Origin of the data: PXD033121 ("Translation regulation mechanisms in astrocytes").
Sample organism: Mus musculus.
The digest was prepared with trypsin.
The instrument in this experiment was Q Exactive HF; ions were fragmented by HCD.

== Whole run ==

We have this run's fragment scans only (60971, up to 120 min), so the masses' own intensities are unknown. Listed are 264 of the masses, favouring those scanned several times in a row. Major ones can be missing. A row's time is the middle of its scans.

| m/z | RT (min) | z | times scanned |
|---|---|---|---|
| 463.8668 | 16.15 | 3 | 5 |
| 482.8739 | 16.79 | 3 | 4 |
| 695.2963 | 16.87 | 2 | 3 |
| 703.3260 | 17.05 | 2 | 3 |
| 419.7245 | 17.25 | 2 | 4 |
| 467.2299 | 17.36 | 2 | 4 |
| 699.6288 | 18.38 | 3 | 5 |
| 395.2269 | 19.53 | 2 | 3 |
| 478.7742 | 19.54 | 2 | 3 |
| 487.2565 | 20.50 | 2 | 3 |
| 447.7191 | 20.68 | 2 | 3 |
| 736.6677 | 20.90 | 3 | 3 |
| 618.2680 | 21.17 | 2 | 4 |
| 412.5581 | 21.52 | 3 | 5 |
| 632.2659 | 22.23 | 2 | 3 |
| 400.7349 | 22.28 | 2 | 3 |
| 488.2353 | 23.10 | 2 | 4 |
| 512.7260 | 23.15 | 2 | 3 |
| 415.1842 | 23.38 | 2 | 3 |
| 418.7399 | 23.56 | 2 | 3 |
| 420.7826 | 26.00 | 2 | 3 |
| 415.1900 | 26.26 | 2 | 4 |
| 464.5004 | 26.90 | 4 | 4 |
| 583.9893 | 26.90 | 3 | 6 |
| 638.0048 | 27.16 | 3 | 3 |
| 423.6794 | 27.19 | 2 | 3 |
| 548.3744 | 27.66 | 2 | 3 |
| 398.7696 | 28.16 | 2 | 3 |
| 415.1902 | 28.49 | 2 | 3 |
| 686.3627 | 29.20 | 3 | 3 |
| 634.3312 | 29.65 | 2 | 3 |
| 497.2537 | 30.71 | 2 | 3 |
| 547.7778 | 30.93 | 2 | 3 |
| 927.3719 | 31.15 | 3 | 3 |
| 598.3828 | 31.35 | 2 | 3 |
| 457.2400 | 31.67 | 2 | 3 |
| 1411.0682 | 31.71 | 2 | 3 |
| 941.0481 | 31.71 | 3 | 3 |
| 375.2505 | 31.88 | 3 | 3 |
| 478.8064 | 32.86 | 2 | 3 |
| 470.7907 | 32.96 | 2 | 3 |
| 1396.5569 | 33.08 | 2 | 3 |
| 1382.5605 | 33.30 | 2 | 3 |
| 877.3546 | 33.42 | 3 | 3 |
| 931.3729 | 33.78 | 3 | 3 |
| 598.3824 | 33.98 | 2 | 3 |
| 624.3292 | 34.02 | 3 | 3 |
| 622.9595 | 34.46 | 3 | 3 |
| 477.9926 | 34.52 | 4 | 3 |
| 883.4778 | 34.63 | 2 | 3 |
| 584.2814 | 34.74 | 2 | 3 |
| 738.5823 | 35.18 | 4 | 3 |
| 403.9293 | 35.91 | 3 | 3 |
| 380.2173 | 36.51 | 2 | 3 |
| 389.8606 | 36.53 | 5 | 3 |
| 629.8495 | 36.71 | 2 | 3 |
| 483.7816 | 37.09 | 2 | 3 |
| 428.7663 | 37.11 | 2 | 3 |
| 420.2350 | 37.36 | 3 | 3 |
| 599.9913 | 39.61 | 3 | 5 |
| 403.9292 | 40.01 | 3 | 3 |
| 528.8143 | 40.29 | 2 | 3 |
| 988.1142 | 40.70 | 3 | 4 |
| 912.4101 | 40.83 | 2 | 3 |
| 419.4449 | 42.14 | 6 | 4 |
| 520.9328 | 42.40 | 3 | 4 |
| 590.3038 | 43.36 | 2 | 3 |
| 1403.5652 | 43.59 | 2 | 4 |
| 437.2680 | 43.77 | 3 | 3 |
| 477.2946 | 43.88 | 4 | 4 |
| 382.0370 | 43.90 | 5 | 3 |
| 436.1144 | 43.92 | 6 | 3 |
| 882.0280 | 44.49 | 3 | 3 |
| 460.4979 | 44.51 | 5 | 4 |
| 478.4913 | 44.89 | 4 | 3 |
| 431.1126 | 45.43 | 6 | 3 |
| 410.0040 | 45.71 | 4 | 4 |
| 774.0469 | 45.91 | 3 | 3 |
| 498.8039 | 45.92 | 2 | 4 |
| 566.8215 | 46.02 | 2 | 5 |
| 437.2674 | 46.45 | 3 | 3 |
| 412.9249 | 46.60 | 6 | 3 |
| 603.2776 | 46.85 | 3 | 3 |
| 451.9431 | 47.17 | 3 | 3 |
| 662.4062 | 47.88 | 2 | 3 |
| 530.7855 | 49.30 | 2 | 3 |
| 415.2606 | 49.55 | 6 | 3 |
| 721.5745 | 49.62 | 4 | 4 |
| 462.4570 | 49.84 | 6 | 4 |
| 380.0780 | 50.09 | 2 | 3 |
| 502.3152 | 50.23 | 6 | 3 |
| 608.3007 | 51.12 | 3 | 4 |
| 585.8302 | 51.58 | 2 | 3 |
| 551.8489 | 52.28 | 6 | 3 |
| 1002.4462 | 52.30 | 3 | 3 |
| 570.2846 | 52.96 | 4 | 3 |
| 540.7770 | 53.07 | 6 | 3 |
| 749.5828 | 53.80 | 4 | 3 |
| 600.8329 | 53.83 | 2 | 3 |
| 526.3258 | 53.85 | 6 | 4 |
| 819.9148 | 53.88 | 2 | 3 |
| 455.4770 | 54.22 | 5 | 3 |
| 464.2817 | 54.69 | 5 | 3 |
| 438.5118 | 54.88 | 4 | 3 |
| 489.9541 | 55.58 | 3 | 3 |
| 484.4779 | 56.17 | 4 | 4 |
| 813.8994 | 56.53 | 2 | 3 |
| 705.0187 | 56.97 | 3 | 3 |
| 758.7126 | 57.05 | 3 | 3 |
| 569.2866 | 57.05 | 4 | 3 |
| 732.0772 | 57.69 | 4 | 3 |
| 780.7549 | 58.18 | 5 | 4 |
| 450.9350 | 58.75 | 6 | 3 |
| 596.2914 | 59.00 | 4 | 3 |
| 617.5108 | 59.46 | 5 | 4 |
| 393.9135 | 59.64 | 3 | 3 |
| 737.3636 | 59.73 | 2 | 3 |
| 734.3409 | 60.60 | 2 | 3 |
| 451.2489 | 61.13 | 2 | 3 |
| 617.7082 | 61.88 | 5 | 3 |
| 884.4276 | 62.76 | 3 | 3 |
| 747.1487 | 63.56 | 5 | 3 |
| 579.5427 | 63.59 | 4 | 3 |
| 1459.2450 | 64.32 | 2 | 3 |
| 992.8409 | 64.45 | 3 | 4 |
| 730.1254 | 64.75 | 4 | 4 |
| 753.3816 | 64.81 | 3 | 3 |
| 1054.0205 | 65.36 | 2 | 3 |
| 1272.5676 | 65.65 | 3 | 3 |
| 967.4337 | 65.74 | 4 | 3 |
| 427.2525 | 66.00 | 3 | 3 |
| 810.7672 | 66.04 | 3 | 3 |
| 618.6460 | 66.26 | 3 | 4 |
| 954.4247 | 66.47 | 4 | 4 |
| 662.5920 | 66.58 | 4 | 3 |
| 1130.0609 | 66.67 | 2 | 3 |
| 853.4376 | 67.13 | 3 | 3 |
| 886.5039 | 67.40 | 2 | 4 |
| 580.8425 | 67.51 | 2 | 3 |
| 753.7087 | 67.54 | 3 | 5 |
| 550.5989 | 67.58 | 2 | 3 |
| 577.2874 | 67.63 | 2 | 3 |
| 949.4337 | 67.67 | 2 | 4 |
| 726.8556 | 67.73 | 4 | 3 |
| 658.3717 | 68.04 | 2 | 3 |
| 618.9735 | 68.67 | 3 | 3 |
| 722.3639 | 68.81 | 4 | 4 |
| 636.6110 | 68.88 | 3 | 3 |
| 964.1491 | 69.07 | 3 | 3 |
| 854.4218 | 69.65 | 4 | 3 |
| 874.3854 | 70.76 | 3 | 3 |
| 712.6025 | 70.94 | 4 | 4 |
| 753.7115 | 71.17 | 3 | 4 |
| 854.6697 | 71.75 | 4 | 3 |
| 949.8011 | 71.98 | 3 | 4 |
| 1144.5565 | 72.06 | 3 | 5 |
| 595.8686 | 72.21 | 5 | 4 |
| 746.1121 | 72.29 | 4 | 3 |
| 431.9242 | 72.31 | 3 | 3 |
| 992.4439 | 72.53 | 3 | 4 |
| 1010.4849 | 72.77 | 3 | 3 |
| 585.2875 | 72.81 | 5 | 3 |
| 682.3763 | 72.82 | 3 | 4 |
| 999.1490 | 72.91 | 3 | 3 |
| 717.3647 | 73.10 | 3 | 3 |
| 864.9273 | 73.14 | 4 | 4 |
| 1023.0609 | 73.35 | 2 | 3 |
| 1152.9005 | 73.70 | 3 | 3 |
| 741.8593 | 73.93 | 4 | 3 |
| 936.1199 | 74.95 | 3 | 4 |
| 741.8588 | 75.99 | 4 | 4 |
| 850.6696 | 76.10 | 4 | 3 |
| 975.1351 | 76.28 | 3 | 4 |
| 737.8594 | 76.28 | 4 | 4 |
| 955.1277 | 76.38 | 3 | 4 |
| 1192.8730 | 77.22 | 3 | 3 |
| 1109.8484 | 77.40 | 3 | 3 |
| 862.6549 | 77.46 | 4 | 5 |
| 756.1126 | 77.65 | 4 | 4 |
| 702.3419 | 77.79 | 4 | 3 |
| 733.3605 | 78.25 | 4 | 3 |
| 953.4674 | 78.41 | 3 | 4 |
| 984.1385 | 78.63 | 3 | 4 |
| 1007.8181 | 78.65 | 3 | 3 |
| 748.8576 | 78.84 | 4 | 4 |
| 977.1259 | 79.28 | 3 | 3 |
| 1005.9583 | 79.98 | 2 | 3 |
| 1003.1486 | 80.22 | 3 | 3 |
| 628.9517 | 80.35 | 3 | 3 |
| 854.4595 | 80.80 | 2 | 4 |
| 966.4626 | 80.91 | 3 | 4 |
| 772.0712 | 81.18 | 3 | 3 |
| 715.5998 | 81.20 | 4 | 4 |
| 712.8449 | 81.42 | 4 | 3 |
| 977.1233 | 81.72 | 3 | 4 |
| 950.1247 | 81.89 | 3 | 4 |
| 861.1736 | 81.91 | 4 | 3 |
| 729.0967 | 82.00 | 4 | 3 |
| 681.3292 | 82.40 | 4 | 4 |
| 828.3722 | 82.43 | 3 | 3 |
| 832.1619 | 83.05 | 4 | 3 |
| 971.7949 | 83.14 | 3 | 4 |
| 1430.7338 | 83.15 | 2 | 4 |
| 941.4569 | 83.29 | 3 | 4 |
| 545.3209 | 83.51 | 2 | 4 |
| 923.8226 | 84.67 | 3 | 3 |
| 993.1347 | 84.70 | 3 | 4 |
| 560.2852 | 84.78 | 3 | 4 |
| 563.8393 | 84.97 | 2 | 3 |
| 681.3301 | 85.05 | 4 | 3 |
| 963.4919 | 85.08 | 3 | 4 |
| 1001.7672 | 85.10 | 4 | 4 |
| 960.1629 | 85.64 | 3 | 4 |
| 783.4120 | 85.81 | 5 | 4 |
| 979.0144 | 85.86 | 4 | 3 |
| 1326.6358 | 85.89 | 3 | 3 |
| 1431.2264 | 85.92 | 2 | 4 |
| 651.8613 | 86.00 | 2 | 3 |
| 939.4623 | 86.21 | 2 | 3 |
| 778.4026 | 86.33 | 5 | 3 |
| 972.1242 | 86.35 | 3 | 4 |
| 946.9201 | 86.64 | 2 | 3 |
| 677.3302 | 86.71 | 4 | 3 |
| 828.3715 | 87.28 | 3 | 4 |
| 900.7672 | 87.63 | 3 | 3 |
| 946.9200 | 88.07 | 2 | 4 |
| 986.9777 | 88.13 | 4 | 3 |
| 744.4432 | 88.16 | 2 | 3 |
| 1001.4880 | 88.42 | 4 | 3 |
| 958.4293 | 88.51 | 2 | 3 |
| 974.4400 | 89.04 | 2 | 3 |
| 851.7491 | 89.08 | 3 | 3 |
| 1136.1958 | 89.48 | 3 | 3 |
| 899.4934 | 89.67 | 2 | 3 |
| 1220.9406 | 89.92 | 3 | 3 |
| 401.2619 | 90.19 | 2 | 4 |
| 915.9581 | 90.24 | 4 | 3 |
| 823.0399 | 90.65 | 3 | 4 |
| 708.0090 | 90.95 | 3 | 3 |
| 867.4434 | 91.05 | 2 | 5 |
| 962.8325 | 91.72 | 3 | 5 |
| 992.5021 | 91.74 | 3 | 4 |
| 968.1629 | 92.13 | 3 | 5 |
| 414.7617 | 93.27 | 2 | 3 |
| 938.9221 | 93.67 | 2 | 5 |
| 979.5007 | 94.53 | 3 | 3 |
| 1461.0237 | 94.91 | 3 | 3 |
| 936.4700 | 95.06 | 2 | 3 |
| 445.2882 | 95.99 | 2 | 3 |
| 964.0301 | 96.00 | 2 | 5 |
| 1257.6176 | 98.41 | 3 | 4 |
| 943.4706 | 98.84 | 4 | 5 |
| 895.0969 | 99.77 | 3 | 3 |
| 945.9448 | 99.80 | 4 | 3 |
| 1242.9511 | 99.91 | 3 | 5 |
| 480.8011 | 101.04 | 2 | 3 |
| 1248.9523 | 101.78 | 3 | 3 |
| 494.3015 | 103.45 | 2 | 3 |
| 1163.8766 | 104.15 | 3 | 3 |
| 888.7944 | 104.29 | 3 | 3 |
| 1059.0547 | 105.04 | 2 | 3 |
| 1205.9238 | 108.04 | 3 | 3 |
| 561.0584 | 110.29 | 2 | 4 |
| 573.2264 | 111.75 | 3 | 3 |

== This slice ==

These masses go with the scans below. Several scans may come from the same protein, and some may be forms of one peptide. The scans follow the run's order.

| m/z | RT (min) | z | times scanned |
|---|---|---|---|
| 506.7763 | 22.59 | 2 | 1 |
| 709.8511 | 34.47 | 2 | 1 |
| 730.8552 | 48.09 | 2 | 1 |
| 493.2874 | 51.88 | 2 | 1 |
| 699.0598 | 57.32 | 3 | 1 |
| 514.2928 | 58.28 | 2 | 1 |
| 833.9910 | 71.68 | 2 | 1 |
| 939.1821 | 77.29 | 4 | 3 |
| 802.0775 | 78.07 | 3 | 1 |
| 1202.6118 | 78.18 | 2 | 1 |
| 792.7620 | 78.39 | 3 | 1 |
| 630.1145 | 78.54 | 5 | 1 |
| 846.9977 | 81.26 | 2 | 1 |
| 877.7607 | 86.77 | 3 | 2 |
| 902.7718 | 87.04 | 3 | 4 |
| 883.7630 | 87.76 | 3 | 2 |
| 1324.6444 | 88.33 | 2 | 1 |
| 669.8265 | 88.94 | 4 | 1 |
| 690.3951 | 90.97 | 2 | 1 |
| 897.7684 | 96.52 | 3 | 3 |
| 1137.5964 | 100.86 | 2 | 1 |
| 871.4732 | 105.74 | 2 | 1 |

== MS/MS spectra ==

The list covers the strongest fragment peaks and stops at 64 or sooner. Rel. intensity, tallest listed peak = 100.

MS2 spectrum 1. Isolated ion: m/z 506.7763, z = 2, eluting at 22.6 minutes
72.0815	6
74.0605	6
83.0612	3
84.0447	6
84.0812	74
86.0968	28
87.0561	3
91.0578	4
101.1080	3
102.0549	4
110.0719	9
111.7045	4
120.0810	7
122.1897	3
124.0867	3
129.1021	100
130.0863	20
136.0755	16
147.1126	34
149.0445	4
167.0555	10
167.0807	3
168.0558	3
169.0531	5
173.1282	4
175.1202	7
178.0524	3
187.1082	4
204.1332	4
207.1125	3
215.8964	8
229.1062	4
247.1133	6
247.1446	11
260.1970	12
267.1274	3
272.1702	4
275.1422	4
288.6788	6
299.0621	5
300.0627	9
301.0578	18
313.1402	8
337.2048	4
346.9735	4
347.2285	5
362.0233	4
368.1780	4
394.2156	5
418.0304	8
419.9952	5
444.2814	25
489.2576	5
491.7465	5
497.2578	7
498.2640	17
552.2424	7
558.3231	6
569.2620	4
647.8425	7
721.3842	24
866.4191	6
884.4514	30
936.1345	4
Hits:
1. KYYNPSLK - high, 99%
From: Immunoglobulin heavy variable V8-5 (Ighv8-5, A0A0A6YY60)
Annotated peaks: 147.1126 (y1), 260.1970 (y2), 347.2285 (y3), 444.2814 (y4), 558.3231 (y5), 721.3842 (y6), 884.4514 (y7), 129.1021 (y1-H2O), 130.0863 (y1-NH3), 275.1422 (b2-NH3), 552.2424 (b4-NH3), 368.1780 (b6-H2O++), 101.1080 (a1), 498.2640 (prec-NH3++), 84.0812 (immonium K-NH3), 86.0968 (immonium L/I), 87.0561 (immonium N), 136.0755 (immonium Y)

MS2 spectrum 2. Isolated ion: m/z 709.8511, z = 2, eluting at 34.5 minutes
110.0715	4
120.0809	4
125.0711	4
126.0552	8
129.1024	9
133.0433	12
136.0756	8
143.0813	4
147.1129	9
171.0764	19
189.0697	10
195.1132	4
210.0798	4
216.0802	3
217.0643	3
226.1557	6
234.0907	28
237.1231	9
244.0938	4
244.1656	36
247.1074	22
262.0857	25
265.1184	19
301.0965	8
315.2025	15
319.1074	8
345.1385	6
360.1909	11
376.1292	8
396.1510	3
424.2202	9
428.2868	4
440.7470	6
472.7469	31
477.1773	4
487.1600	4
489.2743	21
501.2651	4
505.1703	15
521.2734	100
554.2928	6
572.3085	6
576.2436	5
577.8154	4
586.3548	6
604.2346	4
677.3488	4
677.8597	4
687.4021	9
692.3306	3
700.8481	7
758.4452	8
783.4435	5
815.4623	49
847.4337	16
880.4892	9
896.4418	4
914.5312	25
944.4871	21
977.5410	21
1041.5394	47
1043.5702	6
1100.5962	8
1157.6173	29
Hits:
1. C(cam)TGGEVGATSALAPK - high, 99%
From: Large ribosomal subunit protein uL11 (Rpl12, P35979)
Annotated peaks: 147.1129 (y1), 244.1656 (y2), 315.2025 (y3), 428.2868 (y4), 586.3548 (y6), 687.4021 (y7), 758.4452 (y8), 815.4623 (y9), 914.5312 (y10), 1043.5702 (y11), 1100.5962 (y12), 1157.6173 (y13), 262.0857 (b2), 319.1074 (b3), 376.1292 (b4), 505.1703 (b5), 604.2346 (b6), 129.1024 (y1-H2O), 226.1557 (y2-H2O), 301.0965 (b3-H2O), 487.1600 (b5-H2O), 133.0433 (a1), 234.0907 (a2), 477.1773 (a5), 576.2436 (a6), 700.8481 (prec-H2O++), 244.0938 (int(GGE)), 345.1385 (int(TGGE))

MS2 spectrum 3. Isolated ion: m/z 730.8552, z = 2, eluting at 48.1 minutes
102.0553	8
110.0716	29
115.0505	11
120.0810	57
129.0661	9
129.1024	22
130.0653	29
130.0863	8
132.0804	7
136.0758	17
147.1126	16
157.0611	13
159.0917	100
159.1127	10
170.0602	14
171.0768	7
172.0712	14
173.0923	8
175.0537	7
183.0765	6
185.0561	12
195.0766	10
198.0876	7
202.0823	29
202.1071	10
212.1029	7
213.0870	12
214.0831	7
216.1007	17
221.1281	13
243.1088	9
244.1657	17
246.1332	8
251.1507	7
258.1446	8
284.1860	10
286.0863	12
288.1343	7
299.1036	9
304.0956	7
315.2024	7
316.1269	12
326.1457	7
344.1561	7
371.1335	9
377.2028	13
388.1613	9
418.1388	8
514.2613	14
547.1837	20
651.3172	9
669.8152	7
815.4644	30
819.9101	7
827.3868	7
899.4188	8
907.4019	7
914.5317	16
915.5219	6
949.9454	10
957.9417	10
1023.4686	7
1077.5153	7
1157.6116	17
Relative to scan 2, this peptide measures about 42.01 Da heavier. Shared peaks include scan 2's y1, y2, y3, y9, y10 and y13. Moved by the same mass: scan 2's b2 to 304.0956, b4 to 418.1388, b5 to 547.1837.
Hits:
1. (ac)-C(cam)TGGEVGATSALAPK - fairly high, 85%
From: Large ribosomal subunit protein uL11 (Rpl12, P35979)
Annotated peaks: 147.1126 (y1), 244.1657 (y2), 315.2024 (y3), 815.4644 (y9), 914.5317 (y10), 1157.6116 (y13), 304.0956 (b2), 418.1388 (b4), 547.1837 (b5), 129.1024 (y1-H2O), 130.0863 (y1-NH3), 286.0863 (b2-H2O), 175.0537 (a1), 102.0553 (immonium E)

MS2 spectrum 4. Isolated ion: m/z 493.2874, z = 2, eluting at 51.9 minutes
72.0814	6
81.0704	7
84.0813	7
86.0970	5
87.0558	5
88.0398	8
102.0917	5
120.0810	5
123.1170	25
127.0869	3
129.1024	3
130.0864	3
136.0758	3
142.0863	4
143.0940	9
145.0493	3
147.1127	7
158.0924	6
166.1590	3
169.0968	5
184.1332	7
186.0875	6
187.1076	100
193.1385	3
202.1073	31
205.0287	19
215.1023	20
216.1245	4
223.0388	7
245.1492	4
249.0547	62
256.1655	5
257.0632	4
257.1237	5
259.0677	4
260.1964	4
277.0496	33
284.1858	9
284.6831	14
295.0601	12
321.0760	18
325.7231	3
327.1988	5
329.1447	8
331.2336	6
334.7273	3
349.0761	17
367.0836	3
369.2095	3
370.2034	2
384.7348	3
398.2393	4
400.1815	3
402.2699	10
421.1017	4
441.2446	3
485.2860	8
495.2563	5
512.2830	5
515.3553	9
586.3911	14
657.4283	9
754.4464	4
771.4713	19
Hits:
1. DVNAAIAAIK - high, 99%
From: Tubulin alpha-4A chain (Tuba4a, P68368)
Annotated peaks: 147.1127 (y1), 260.1964 (y2), 331.2336 (y3), 402.2699 (y4), 515.3553 (y5), 586.3911 (y6), 657.4283 (y7), 771.4713 (y8), 215.1023 (b2), 329.1447 (b3), 400.1815 (b4), 129.1024 (y1-H2O), 130.0864 (y1-NH3), 754.4464 (y8-NH3), 88.0398 (a1), 187.1076 (a2), 256.1655 (int(AAI)), 257.1237 (int(NAA)), 72.0814 (immonium V), 84.0813 (immonium K-NH3), 86.0970 (immonium L/I), 87.0558 (immonium N)

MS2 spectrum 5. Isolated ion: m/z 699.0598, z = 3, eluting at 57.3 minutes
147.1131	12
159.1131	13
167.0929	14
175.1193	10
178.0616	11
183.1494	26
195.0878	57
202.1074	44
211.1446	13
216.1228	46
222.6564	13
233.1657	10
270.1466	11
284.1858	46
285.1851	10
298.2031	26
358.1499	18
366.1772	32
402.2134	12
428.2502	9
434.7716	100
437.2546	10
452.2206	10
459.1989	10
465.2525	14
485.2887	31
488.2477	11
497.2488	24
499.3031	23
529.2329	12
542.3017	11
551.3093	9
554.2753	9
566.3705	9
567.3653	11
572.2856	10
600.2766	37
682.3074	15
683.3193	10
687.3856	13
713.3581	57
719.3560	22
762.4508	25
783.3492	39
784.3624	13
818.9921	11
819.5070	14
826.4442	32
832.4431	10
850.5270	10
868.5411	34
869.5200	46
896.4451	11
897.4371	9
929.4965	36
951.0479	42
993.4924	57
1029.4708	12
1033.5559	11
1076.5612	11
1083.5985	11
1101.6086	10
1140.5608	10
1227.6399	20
Hits:
1. GHYTIGKEIIDPVLDRIR - fairly high, 90%
From: Tubulin alpha-4A chain (Tuba4a, P68368)
Annotated peaks: 175.1193 (y1), 222.6564 (y3++), 868.5411 (y7), 434.7716 (y7++), 762.4508 (y13++), 818.9921 (y14++), 869.5200 (y15++), 951.0479 (y16++), 195.0878 (b2), 358.1499 (b3), 459.1989 (b4), 572.2856 (b5), 1227.6399 (b11), 826.4442 (b15++), 542.3017 (y4-NH3), 850.5270 (y7-H2O), 554.2753 (b5-H2O), 167.0929 (a2), 428.2502 (int(IGKE))

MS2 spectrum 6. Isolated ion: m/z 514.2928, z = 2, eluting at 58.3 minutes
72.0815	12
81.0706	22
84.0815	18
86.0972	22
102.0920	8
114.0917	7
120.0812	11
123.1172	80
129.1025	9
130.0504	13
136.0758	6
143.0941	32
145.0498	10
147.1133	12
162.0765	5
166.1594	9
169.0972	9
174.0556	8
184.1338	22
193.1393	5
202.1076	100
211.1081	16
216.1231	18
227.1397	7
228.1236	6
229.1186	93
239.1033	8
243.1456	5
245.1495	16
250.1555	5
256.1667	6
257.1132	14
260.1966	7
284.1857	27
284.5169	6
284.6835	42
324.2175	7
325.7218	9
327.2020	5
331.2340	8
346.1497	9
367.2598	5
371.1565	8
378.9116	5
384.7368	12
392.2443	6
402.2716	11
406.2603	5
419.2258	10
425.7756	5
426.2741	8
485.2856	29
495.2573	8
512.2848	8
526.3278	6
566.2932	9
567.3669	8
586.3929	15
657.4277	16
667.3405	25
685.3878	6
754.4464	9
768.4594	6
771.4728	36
Compared with scan 4, the neutral mass is about 42.01 Da heavier. Shared peaks include scan 4's y1, y2, y3, y4, y6, y7 and y8. Shifted by that mass: that scan's b2 to 257.1132, b3 to 371.1565.
Hits:
1. (ac)-DVNAAIAAIK - medium, 65%
From: Tubulin alpha-4A chain (Tuba4a, P68368), if the peptide is right
Annotated peaks: 147.1133 (y1), 260.1966 (y2), 331.2340 (y3), 402.2716 (y4), 586.3929 (y6), 657.4277 (y7), 771.4728 (y8), 257.1132 (b2), 371.1565 (b3), 129.1025 (y1-H2O), 754.4464 (y8-NH3), 239.1033 (b2-H2O), 130.0504 (a1), 229.1186 (a2), 256.1667 (int(AAI)), 327.2020 (int(AAIA)), 72.0815 (immonium V), 84.0815 (immonium K-NH3), 86.0972 (immonium L/I)

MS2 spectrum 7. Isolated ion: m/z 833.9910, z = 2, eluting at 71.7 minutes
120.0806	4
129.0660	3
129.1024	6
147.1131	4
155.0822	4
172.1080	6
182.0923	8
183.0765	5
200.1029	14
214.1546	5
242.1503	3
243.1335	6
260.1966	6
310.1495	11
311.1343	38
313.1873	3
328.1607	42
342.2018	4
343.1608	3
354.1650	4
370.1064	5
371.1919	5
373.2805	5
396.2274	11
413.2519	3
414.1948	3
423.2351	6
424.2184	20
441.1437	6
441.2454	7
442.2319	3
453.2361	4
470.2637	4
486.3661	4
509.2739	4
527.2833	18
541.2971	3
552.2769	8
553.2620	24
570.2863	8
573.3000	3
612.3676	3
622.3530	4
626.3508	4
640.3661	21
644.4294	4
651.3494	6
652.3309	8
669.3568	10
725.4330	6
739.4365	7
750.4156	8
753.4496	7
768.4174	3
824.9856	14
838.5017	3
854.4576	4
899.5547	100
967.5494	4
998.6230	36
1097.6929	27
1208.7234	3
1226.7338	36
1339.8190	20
Hits:
1. QAQIEVVPSASALIIK - high, 99%
From: Large ribosomal subunit protein uL11 (Rpl12, P35979)
Annotated peaks: 147.1131 (y1), 260.1966 (y2), 373.2805 (y3), 486.3661 (y4), 644.4294 (y6), 899.5547 (y9), 998.6230 (y10), 1097.6929 (y11), 1226.7338 (y12), 1339.8190 (y13), 200.1029 (b2), 328.1607 (b3), 441.2454 (b4), 570.2863 (b5), 669.3568 (b6), 768.4174 (b7), 129.1024 (y1-H2O), 1208.7234 (y12-H2O), 725.4330 (y14-H2O++), 182.0923 (b2-H2O), 183.0765 (b2-NH3), 310.1495 (b3-H2O), 311.1343 (b3-NH3), 423.2351 (b4-H2O), 424.2184 (b4-NH3), 552.2769 (b5-H2O), 553.2620 (b5-NH3), 651.3494 (b6-H2O), 652.3309 (b6-NH3), 750.4156 (b7-H2O), 172.1080 (a2), 413.2519 (a4), 824.9856 (prec-H2O++), 214.1546 (int(QI-CO)), 242.1503 (int(QI)), 243.1335 (int(IE)), 313.1873 (int(AQI)), 342.2018 (int(IEV)), 343.1608 (int(PSAS)), 371.1919 (int(QIE)), 414.1948 (int(PSASA)), 442.2319 (int(AQIE)), 470.2637 (int(QIEV)), 527.2833 (int(PSASAL))

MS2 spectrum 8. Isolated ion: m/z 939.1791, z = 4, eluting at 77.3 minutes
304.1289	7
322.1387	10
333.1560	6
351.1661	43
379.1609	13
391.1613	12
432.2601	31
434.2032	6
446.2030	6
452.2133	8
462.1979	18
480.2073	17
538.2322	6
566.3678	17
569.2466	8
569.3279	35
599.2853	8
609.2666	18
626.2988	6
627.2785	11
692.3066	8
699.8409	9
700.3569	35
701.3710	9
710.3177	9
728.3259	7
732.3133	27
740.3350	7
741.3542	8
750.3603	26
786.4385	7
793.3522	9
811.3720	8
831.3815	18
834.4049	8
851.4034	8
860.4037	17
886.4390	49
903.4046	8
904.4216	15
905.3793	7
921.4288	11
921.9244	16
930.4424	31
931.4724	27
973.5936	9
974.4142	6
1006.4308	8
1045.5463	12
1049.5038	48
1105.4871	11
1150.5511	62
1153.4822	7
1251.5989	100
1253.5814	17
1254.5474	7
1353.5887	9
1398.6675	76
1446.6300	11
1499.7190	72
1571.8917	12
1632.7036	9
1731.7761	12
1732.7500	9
Hits:
1. FTISRDNSQSILY(ph)LQM(ox)NALRAEDSATYYC(cam)AR - very low, 30%
2. FTISRDNSQSILYLQM(ox)NALRAEDSAT(ph)YYC(cam)AR - very low, 15%
From: Igh protein (Igh, I6L985), if the peptide is right
Annotated peaks under the best match: 569.2466 (y4), 732.3133 (y5), 834.4049 (b7), 921.4288 (b8), 1049.5038 (b9), 974.4142 (y8-NH3), 904.4216 (b8-NH3), 452.2133 (b8-H2O++), 851.4034 (b14-NH3++), 1251.5989 (b21-NH3++), 446.2030 (int(M(ox)NAL))

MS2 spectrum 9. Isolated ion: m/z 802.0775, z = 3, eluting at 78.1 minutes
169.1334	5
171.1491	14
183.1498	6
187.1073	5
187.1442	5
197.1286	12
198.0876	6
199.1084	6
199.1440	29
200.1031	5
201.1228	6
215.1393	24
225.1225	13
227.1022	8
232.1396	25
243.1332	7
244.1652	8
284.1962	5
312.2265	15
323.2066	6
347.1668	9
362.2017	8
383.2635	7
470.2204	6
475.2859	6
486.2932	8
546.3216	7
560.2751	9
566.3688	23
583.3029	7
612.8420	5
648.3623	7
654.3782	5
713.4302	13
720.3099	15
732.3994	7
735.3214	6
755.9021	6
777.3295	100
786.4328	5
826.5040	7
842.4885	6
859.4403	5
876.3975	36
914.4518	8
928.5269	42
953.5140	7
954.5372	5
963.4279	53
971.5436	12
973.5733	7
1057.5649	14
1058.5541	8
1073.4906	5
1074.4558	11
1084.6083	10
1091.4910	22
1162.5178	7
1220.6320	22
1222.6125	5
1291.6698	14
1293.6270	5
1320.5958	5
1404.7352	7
Hits:
1. ELSGTIKEILGTAQSVGC(cam)NVDGR - high, 99%
From: Large ribosomal subunit protein uL11 (Rpl12, P35979)
Annotated peaks: 232.1396 (y2), 347.1668 (y3), 560.2751 (y5), 720.3099 (y6), 777.3295 (y7), 876.3975 (y8), 963.4279 (y9), 1091.4910 (y10), 1162.5178 (y11), 1320.5958 (y13), 243.1332 (b2), 971.5436 (b9), 1074.4558 (y10-NH3), 225.1225 (b2-H2O), 470.2204 (b5-H2O), 583.3029 (b6-H2O), 612.8420 (b12-H2O++), 648.3623 (b13-H2O++), 755.9021 (b15-H2O++), 914.4518 (b18-NH3++), 215.1393 (a2), 187.1073 (int(SV)), 200.1031 (int(AQ)), 201.1228 (int(LS)), 284.1962 (int(ILG))

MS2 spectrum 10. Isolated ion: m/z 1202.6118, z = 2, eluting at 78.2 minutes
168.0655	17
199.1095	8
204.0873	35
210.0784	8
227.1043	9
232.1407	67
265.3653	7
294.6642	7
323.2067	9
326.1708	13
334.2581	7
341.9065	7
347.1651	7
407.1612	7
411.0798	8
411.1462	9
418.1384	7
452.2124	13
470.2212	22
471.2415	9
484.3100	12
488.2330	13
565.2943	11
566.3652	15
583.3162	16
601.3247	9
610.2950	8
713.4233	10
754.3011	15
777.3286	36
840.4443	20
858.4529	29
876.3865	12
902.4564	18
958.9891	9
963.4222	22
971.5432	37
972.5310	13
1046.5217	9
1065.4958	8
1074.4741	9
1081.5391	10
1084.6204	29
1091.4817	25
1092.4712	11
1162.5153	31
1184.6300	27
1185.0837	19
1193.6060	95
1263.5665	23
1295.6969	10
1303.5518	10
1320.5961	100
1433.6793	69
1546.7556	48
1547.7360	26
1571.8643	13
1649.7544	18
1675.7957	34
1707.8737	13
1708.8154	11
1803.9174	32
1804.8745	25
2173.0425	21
Same neutral mass as scan 9, in a different charge state and at about the same time. Recurring here: that scan's y2, y3, y7, y8, y9, y10, y11 and y13.
Hits:
1. ELSGTIKEILGTAQSVGC(cam)NVDGR - high, 99%
From: Large ribosomal subunit protein uL11 (Rpl12, P35979)
Annotated peaks: 232.1407 (y2), 347.1651 (y3), 777.3286 (y7), 876.3865 (y8), 963.4222 (y9), 1091.4817 (y10), 1162.5153 (y11), 1263.5665 (y12), 1320.5961 (y13), 1433.6793 (y14), 1546.7556 (y15), 1675.7957 (y16), 1803.9174 (y17), 902.4564 (y17++), 958.9891 (y18++), 1081.5391 (y21++), 488.2330 (b5), 601.3247 (b6), 858.4529 (b8), 971.5432 (b9), 1084.6204 (b10), 2173.0425 (b21), 1074.4741 (y10-NH3), 1303.5518 (y13-NH3), 470.2212 (b5-H2O), 583.3162 (b6-H2O), 840.4443 (b8-H2O), 1295.6969 (b13-H2O), 1193.6060 (prec-H2O++), 484.3100 (int(IKEI))

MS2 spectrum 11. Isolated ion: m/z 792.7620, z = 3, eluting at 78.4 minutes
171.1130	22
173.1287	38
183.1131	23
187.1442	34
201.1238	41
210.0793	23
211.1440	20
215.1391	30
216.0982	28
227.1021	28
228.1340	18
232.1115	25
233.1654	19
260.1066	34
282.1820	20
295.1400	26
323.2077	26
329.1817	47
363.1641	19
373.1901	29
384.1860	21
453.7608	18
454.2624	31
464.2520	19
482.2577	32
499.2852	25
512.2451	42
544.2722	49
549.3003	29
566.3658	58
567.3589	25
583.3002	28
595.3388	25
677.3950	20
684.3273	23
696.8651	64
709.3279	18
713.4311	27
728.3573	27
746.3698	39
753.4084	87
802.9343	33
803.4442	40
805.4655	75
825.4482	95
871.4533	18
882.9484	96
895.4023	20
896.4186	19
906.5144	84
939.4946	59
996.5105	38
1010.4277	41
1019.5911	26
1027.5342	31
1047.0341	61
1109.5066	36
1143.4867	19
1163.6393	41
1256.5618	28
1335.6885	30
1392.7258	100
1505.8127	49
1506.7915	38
Hits:
1. LGITNLC(cam)VIGGDGSLTGANLFRK - high, 99%
From: ATP-dependent 6-phosphofructokinase, platelet type (Pfkp, Q9WUA3)
Annotated peaks: 282.1820 (y4++), 805.4655 (y7), 906.5144 (y8), 453.7608 (y8++), 1019.5911 (y9), 1163.6393 (y11), 1335.6885 (y13), 1392.7258 (y14), 696.8651 (y14++), 1505.8127 (y15), 753.4084 (y15++), 802.9343 (y16++), 882.9484 (y17++), 939.4946 (y18++), 996.5105 (y19++), 1047.0341 (y20++), 171.1130 (b2), 499.2852 (b5), 871.4533 (b8), 482.2577 (b5-NH3), 595.3388 (b6-NH3), 173.1287 (int(SL-CO)), 183.1131 (int(SL-H2O)), 187.1442 (int(IT-CO)), 201.1238 (int(SL)), 215.1391 (int(IT)), 216.0982 (int(TN)), 228.1340 (int(NL)), 232.1115 (int(C(cam)V-CO)), 260.1066 (int(C(cam)V)), 329.1817 (int(ITN)), 373.1901 (int(LC(cam)V))

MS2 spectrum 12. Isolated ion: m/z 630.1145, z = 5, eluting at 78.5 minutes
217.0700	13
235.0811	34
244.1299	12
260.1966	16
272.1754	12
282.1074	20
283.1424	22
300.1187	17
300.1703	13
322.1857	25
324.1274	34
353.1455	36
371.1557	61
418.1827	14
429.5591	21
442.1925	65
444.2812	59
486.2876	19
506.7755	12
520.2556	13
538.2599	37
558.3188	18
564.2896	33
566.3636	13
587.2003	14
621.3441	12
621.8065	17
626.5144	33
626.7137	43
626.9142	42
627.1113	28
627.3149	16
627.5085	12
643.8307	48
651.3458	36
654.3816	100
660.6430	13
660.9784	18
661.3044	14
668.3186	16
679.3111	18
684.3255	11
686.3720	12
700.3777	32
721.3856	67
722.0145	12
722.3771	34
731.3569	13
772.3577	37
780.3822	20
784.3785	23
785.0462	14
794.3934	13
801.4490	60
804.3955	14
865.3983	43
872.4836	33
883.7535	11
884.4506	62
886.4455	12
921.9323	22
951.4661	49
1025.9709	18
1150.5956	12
Relative to scan 1, this peptide measures about 2134.00 Da heavier. Recurring here: scan 1's y2, y4, y5, y6 and y7.
Hits:
1. QPSGKGLEWLAHIWWN(deam)DDKYYNPSLK - high, 98%
From: Immunoglobulin heavy variable V8-5 (Ighv8-5, A0A0A6YY60)
Annotated peaks: 260.1966 (y2), 444.2812 (y4), 558.3188 (y5), 721.3856 (y6), 884.4506 (y7), 506.7755 (y8++), 564.2896 (y9++), 621.8065 (y10++), 679.3111 (y11++), 772.3577 (y12++), 865.3983 (y13++), 921.9323 (y14++), 660.6430 (y15+++), 1025.9709 (y16++), 684.3255 (y16+++), 722.0145 (y17+++), 883.7535 (y21+++), 353.1455 (b4-NH3), 538.2599 (b6-NH3), 651.3458 (b7-NH3), 780.3822 (b8-NH3), 1150.5956 (b11-NH3), 643.8307 (b12-H2O++), 700.3777 (b13-H2O++), 886.4455 (b15-H2O++), 626.5144 (prec-H2O^5), 626.7137 (prec-NH3^5), 244.1299 (int(DK)), 272.1754 (int(WL-CO)), 300.1703 (int(WL)), 322.1857 (int(LAH)), 626.9142 (prec-NH3^5 isotope), 627.1113 (prec-NH3^5 2nd isotope), 627.3149 (prec-NH3^5 3rd isotope), 660.9784 (y15+++ isotope)

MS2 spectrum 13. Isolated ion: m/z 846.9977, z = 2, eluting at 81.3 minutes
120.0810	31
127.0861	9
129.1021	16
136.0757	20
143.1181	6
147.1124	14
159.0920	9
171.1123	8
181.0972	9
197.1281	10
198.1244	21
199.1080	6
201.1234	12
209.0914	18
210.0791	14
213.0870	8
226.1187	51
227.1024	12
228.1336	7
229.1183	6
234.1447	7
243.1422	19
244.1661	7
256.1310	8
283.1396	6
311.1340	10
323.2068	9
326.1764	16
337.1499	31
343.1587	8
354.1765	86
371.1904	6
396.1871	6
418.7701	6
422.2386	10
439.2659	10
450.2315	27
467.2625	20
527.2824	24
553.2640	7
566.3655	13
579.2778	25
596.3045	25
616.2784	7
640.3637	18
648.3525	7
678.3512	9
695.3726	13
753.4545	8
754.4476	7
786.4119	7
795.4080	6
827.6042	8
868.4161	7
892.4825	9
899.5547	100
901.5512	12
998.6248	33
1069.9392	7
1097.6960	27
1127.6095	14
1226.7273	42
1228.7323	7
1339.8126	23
Hits:
1. (+26)-QAQIEVVPSASALIIK - low, 40%
From: Large ribosomal subunit protein uL11 (Rpl12, P35979), if the peptide is right
Annotated peaks: 147.1124 (y1), 899.5547 (y9), 998.6248 (y10), 1097.6960 (y11), 1226.7273 (y12), 1339.8126 (y13), 226.1187 (b2), 354.1765 (b3), 467.2625 (b4), 596.3045 (b5), 695.3726 (b6), 129.1021 (y1-H2O), 209.0914 (b2-NH3), 337.1499 (b3-NH3), 450.2315 (b4-NH3), 579.2778 (b5-NH3), 678.3512 (b6-NH3), 127.0861 (a1), 198.1244 (a2), 439.2659 (a4), 197.1281 (int(VP)), 201.1234 (int(EV-CO)), 229.1183 (int(EV)), 256.1310 (int(PSA)), 343.1587 (int(PSAS)), 371.1904 (int(QIE)), 527.2824 (int(PSASAL))

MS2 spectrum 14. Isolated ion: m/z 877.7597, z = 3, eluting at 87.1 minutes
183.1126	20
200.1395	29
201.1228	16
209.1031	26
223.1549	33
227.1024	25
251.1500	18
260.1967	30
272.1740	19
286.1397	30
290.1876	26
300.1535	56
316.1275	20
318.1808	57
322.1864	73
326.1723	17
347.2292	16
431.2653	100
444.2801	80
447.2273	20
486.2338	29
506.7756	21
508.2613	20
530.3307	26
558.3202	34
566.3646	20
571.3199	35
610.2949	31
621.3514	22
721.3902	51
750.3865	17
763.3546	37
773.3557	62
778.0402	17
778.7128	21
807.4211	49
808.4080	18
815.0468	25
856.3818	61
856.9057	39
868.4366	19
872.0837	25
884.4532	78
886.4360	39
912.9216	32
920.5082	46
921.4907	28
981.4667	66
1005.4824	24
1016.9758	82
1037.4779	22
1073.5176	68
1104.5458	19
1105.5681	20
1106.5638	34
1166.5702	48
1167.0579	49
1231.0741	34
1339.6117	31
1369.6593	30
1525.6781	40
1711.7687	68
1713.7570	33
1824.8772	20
Compared with scan 1, the neutral mass is about 1618.72 Da heavier. The peaks in common include that scan's y2, y3, y4, y5, y6 and y7.
Hits:
1. GLEWLAHIWWN(-nh3)DDKYYNPSLK - medium, 70%
From: Immunoglobulin heavy variable V8-5 (Ighv8-5, A0A0A6YY60), if the peptide is right
Annotated peaks: 260.1967 (y2), 347.2292 (y3), 444.2801 (y4), 558.3202 (y5), 721.3902 (y6), 884.4532 (y7), 506.7756 (y8++), 1339.6117 (y11), 1525.6781 (y12), 763.3546 (y12++), 1711.7687 (y13), 856.3818 (y13++), 1824.8772 (y14), 912.9216 (y14++), 981.4667 (y15++), 1016.9758 (y16++), 1073.5176 (y17++), 1166.5702 (y18++), 778.0402 (y18+++), 1231.0741 (y19++), 300.1535 (b3), 486.2338 (b4), 807.4211 (b7), 920.5082 (b8), 1106.5638 (b9), 1037.4779 (b16++), 872.0837 (prec-NH3+++), 183.1126 (int(SL-H2O)), 201.1228 (int(SL)), 209.1031 (int(AH)), 223.1549 (int(HI-CO)), 251.1500 (int(HI)), 316.1275 (int(EW)), 322.1864 (int(LAH))

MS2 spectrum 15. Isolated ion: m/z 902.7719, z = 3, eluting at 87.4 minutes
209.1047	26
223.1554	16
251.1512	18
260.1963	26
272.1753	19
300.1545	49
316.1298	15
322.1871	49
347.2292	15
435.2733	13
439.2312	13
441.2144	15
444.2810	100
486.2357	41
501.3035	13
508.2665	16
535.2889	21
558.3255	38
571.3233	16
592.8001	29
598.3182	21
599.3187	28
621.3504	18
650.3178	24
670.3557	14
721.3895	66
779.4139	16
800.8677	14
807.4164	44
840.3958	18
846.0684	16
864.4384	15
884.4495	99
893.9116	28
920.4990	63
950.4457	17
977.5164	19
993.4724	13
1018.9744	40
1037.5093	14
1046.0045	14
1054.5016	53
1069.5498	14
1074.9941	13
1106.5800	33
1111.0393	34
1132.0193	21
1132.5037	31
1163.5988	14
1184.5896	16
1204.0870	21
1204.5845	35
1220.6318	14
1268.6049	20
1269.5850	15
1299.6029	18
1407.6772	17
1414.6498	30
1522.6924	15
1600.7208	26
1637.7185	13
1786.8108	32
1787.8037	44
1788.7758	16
Relative to scan 1, this peptide measures about 1693.76 Da heavier. Shared peaks include scan 1's y2, y3, y4, y5, y6 and y7.
Hits:
1. GLEWLAHIWWNDDK(cm)YYNPSLK - medium, 70%
From: Immunoglobulin heavy variable V8-5 (Ighv8-5, A0A0A6YY60), if the peptide is right
Annotated peaks: 260.1963 (y2), 347.2292 (y3), 444.2810 (y4), 558.3255 (y5), 721.3895 (y6), 884.4495 (y7), 1414.6498 (y11), 1600.7208 (y12), 800.8677 (y12++), 1786.8108 (y13), 893.9116 (y13++), 950.4457 (y14++), 1018.9744 (y15++), 1054.5016 (y16++), 1111.0393 (y17++), 1204.0870 (y18++), 1268.6049 (y19++), 846.0684 (y19+++), 300.1545 (b3), 486.2357 (b4), 599.3187 (b5), 670.3557 (b6), 807.4164 (b7), 920.4990 (b8), 1106.5800 (b9), 993.4724 (b15++), 1074.9941 (b16++), 1132.0193 (b17++), 571.3233 (a5), 209.1047 (int(AH)), 223.1554 (int(HI-CO)), 251.1512 (int(HI)), 316.1298 (int(EW)), 322.1871 (int(LAH)), 435.2733 (int(LAHI)), 508.2665 (int(WLAH)), 1204.5845 (y18++ isotope), 1787.8037 (y13 isotope)

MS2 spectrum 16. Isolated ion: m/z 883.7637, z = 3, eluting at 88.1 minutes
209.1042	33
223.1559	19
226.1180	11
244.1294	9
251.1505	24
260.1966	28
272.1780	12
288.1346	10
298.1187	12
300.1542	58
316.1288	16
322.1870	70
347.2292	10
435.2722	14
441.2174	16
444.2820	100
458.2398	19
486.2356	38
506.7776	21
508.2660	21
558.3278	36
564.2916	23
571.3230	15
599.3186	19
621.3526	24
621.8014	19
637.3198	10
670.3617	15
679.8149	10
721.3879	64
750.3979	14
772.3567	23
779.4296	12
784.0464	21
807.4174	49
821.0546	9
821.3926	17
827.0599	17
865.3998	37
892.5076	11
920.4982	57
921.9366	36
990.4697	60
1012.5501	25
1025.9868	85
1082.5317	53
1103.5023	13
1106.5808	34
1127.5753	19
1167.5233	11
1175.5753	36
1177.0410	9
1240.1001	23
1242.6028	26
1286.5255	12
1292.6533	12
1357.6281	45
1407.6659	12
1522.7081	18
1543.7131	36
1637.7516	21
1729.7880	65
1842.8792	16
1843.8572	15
Against scan 12, the neutral mass is about 497.27 Da lighter. The peaks in common include scan 12's y6, y8++, y9++, y10++, y12++, y13++, y14++ and y16++.
Hits:
1. GLEWLAHIWWN(deam)DDKYYNPSLK - high, 99%
From: Immunoglobulin heavy variable V8-5 (Ighv8-5, A0A0A6YY60)
Annotated peaks: 260.1966 (y2), 347.2292 (y3), 444.2820 (y4), 558.3278 (y5), 721.3879 (y6), 1012.5501 (y8), 506.7776 (y8++), 1127.5753 (y9), 564.2916 (y9++), 1242.6028 (y10), 621.8014 (y10++), 1357.6281 (y11), 1543.7131 (y12), 772.3567 (y12++), 1729.7880 (y13), 865.3998 (y13++), 1842.8792 (y14), 921.9366 (y14++), 990.4697 (y15++), 1025.9868 (y16++), 1082.5317 (y17++), 1175.5753 (y18++), 784.0464 (y18+++), 1240.1001 (y19++), 827.0599 (y19+++), 300.1542 (b3), 486.2356 (b4), 599.3186 (b5), 670.3617 (b6), 807.4174 (b7), 920.4982 (b8), 1106.5808 (b9), 1292.6533 (b10), 1522.7081 (b12), 1637.7516 (b13), 1103.5023 (b17++), 458.2398 (a4), 571.3230 (a5), 892.5076 (a8), 209.1042 (int(AH)), 223.1559 (int(HI-CO)), 244.1294 (int(DK)), 251.1505 (int(HI)), 288.1346 (int(EW-CO)), 298.1187 (int(EW-H2O)), 316.1288 (int(EW)), 322.1870 (int(LAH)), 435.2722 (int(LAHI)), 508.2660 (int(WLAH))

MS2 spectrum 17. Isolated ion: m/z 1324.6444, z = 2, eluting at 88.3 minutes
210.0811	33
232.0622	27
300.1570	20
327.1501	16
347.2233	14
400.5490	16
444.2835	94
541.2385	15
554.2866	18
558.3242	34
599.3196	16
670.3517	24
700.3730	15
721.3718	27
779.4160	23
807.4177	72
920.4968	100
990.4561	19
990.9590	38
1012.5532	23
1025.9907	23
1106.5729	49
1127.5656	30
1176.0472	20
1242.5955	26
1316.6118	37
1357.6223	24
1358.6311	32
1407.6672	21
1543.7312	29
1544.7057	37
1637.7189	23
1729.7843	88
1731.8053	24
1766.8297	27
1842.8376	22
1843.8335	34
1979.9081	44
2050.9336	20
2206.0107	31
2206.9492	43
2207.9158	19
Against scan 16, this peptide measures about 1.00 Da lighter. Recurring here: scan 16's b8, b9, y3, y4, y5, y8, y9 and y10.
Hits:
1. GLEWLAHIWWNDDKYYNPSLK - high, 99%
From: Immunoglobulin heavy variable V8-5 (Ighv8-5, A0A0A6YY60)
Annotated peaks: 347.2233 (y3), 444.2835 (y4), 558.3242 (y5), 1012.5532 (y8), 1127.5656 (y9), 1242.5955 (y10), 300.1570 (b3), 599.3196 (b5), 670.3517 (b6), 807.4177 (b7), 920.4968 (b8), 1106.5729 (b9), 779.4160 (a7)

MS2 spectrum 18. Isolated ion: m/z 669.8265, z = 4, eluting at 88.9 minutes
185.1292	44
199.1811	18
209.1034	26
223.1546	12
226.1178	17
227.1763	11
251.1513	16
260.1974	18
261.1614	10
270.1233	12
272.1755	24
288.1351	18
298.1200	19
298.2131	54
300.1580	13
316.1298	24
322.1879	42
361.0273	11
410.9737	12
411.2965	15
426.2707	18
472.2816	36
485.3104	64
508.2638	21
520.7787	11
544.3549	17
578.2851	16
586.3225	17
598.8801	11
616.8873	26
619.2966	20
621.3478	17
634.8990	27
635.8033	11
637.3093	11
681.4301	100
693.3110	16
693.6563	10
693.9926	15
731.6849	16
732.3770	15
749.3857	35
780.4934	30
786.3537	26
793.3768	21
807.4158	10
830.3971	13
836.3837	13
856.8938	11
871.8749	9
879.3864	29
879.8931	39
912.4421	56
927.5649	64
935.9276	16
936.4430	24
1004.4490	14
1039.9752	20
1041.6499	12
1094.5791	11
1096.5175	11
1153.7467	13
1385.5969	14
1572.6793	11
Against scan 17, this peptide measures about 28.00 Da heavier. Recurring here: scan 17's b3 and b7. Shifted by that mass: scan 17's y4 to 472.2816, y5 to 586.3225.
Hits:
1. GLEWLAHIWWNDDKYYNPS(fo)LK - fairly high, 85%
From: Immunoglobulin heavy variable V8-5 (Ighv8-5, A0A0A6YY60)
Annotated peaks: 260.1974 (y2), 472.2816 (y4), 586.3225 (y5), 749.3857 (y6), 912.4421 (y7), 520.7787 (y8++), 578.2851 (y9++), 635.8033 (y10++), 300.1580 (b3), 807.4158 (b7)

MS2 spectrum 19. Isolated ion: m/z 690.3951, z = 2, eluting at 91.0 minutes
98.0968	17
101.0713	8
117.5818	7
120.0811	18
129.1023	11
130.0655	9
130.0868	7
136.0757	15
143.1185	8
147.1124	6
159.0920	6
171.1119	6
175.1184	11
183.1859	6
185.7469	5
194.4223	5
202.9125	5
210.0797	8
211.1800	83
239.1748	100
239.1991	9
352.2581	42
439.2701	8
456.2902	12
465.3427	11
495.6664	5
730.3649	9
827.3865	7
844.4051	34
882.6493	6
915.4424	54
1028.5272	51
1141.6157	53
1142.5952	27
Hits:
1. (+26)-LVILANNC(cam)PALR - fairly high, 85%
From: Large ribosomal subunit protein eL30 (Rpl30, P62889)
Annotated peaks: 175.1184 (y1), 456.2902 (y4), 730.3649 (y6), 844.4051 (y7), 915.4424 (y8), 1028.5272 (y9), 1141.6157 (y10), 239.1748 (b2), 352.2581 (b3), 465.3427 (b4), 827.3865 (y7-NH3), 211.1800 (a2)

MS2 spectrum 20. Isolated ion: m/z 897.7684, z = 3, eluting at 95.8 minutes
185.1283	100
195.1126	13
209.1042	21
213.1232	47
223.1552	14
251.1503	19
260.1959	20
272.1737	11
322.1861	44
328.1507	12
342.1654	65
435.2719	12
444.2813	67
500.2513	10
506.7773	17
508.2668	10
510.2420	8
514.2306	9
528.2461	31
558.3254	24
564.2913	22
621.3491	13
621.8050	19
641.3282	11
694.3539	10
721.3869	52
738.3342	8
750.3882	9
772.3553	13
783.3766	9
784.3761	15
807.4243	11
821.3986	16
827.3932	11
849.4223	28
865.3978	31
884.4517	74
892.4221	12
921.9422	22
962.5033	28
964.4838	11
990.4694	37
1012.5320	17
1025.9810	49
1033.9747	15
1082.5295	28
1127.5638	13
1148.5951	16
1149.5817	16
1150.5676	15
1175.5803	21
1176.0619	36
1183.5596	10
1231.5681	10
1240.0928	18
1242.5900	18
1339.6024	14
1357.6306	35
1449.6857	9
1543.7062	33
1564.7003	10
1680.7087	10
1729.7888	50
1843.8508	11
Hits: unknown

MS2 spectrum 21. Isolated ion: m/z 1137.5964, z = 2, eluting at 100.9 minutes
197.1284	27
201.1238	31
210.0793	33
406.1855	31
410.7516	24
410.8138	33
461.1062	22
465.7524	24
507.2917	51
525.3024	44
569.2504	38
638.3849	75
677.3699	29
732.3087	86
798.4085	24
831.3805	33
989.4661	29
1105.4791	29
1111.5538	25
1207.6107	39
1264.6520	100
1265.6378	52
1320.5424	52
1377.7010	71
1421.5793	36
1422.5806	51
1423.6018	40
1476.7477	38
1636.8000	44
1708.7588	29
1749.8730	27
Hits:
1. (+26)-LGITNLC(cam)VIGGDGSLTGANLFR - low, 40%
From: ATP-dependent 6-phosphofructokinase, platelet type (Pfkp, Q9WUA3), if the peptide is right
Annotated peaks: 677.3699 (y6), 1207.6107 (y12), 1264.6520 (y13), 1377.7010 (y14), 1636.8000 (y16), 1749.8730 (y17), 197.1284 (b2), 525.3024 (b5), 638.3849 (b6), 798.4085 (b7), 507.2917 (b5-H2O), 201.1238 (int(SL))

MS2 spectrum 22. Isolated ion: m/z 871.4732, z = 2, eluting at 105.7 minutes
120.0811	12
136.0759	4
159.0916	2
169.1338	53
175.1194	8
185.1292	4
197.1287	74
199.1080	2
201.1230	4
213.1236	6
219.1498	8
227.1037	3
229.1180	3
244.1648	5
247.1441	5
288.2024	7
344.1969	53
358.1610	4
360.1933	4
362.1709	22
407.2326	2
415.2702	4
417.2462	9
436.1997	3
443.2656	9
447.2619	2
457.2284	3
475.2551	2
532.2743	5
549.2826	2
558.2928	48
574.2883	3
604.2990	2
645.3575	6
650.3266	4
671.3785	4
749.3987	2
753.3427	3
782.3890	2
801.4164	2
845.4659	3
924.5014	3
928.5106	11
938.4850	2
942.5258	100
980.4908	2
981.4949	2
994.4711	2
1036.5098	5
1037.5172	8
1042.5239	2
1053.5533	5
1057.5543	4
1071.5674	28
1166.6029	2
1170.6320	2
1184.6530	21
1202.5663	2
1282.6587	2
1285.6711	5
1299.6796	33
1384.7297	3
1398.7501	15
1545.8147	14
Hits:
1. (+26)-AVFVDLEPTVIDEIR - fairly high, 90%
From: Tubulin alpha-4A chain (Tuba4a, P68368)
Annotated peaks: 175.1194 (y1), 288.2024 (y2), 417.2462 (y3), 532.2743 (y4), 645.3575 (y5), 845.4659 (y7), 942.5258 (y8), 1071.5674 (y9), 1184.6530 (y10), 1299.6796 (y11), 1398.7501 (y12), 1545.8147 (y13), 197.1287 (b2), 344.1969 (b3), 443.2656 (b4), 558.2928 (b5), 671.3785 (b6), 1053.5533 (y9-H2O), 1282.6587 (y11-NH3), 169.1338 (a2), 415.2702 (a4), 199.1080 (int(PT)), 201.1230 (int(TV)), 219.1498 (int(VF-CO)), 227.1037 (int(EP)), 229.1180 (int(DL)), 247.1441 (int(VF)), 358.1610 (int(DLE)), 362.1709 (int(FVD)), 457.2284 (int(VDLE)), 475.2551 (int(FVDL)), 120.0811 (immonium F)

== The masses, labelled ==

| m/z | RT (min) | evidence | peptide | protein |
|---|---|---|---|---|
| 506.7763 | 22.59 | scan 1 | KYYNPSLK | Ighv8-5 |
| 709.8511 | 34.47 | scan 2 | C(cam)TGGEVGATSALAPK | Rpl12 |
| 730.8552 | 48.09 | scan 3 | (ac)-C(cam)TGGEVGATSALAPK | Rpl12 |
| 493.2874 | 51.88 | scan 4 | DVNAAIAAIK | Tuba4a |
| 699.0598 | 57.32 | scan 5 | GHYTIGKEIIDPVLDRIR | Tuba4a |
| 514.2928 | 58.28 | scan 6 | (ac)-DVNAAIAAIK (uncertain) | Tuba4a, if the peptide is right |
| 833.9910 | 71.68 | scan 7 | QAQIEVVPSASALIIK | Rpl12 |
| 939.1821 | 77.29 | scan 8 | FTISRDNSQSILY(ph)LQM(ox)NALRAEDSATYYC(cam)AR (only a guess) | Igh, if the peptide is right |
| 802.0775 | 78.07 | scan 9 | ELSGTIKEILGTAQSVGC(cam)NVDGR | Rpl12 |
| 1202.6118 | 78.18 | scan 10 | ELSGTIKEILGTAQSVGC(cam)NVDGR | Rpl12 |
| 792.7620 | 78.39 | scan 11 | LGITNLC(cam)VIGGDGSLTGANLFRK | Pfkp |
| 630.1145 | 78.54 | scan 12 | QPSGKGLEWLAHIWWN(deam)DDKYYNPSLK | Ighv8-5 |
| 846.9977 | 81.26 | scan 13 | (+26)-QAQIEVVPSASALIIK (only a guess) | Rpl12, if the peptide is right |
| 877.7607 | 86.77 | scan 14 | GLEWLAHIWWN(-nh3)DDKYYNPSLK (uncertain) | Ighv8-5, if the peptide is right |
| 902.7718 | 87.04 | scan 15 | GLEWLAHIWWNDDK(cm)YYNPSLK (uncertain) | Ighv8-5, if the peptide is right |
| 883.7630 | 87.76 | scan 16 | GLEWLAHIWWN(deam)DDKYYNPSLK | Ighv8-5 |
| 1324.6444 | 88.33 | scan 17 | GLEWLAHIWWNDDKYYNPSLK | Ighv8-5 |
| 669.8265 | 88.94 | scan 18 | GLEWLAHIWWNDDKYYNPS(fo)LK | Ighv8-5 |
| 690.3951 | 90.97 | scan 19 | (+26)-LVILANNC(cam)PALR | Rpl30 |
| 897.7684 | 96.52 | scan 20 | unlabelled | - |
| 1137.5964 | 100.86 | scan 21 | (+26)-LGITNLC(cam)VIGGDGSLTGANLFR (only a guess) | Pfkp, if the peptide is right |
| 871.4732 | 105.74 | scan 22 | (+26)-AVFVDLEPTVIDEIR | Tuba4a |

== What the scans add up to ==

- Scans 1, 12, 16, 17 and 18: 3 peptides of Immunoglobulin heavy variable V8-5 (Ighv8-5, A0A0A6YY60). These scans cover residues 60-85 of its 119 residues. Scans 14 and 15 may belong here too.
- Scans 2, 3, 7, 9 and 10: 3 peptides of Large ribosomal subunit protein uL11 (Rpl12, P35979). These scans cover residues 17-31, 68-83 and 124-146 of its 165 residues. Scan 13 may belong here too.
- Scans 4, 5 and 22: 3 peptides of Tubulin alpha-4A chain (Tuba4a, P68368). These scans cover residues 65-79, 106-123 and 327-336 of its 448 residues. Scan 6 may belong here too.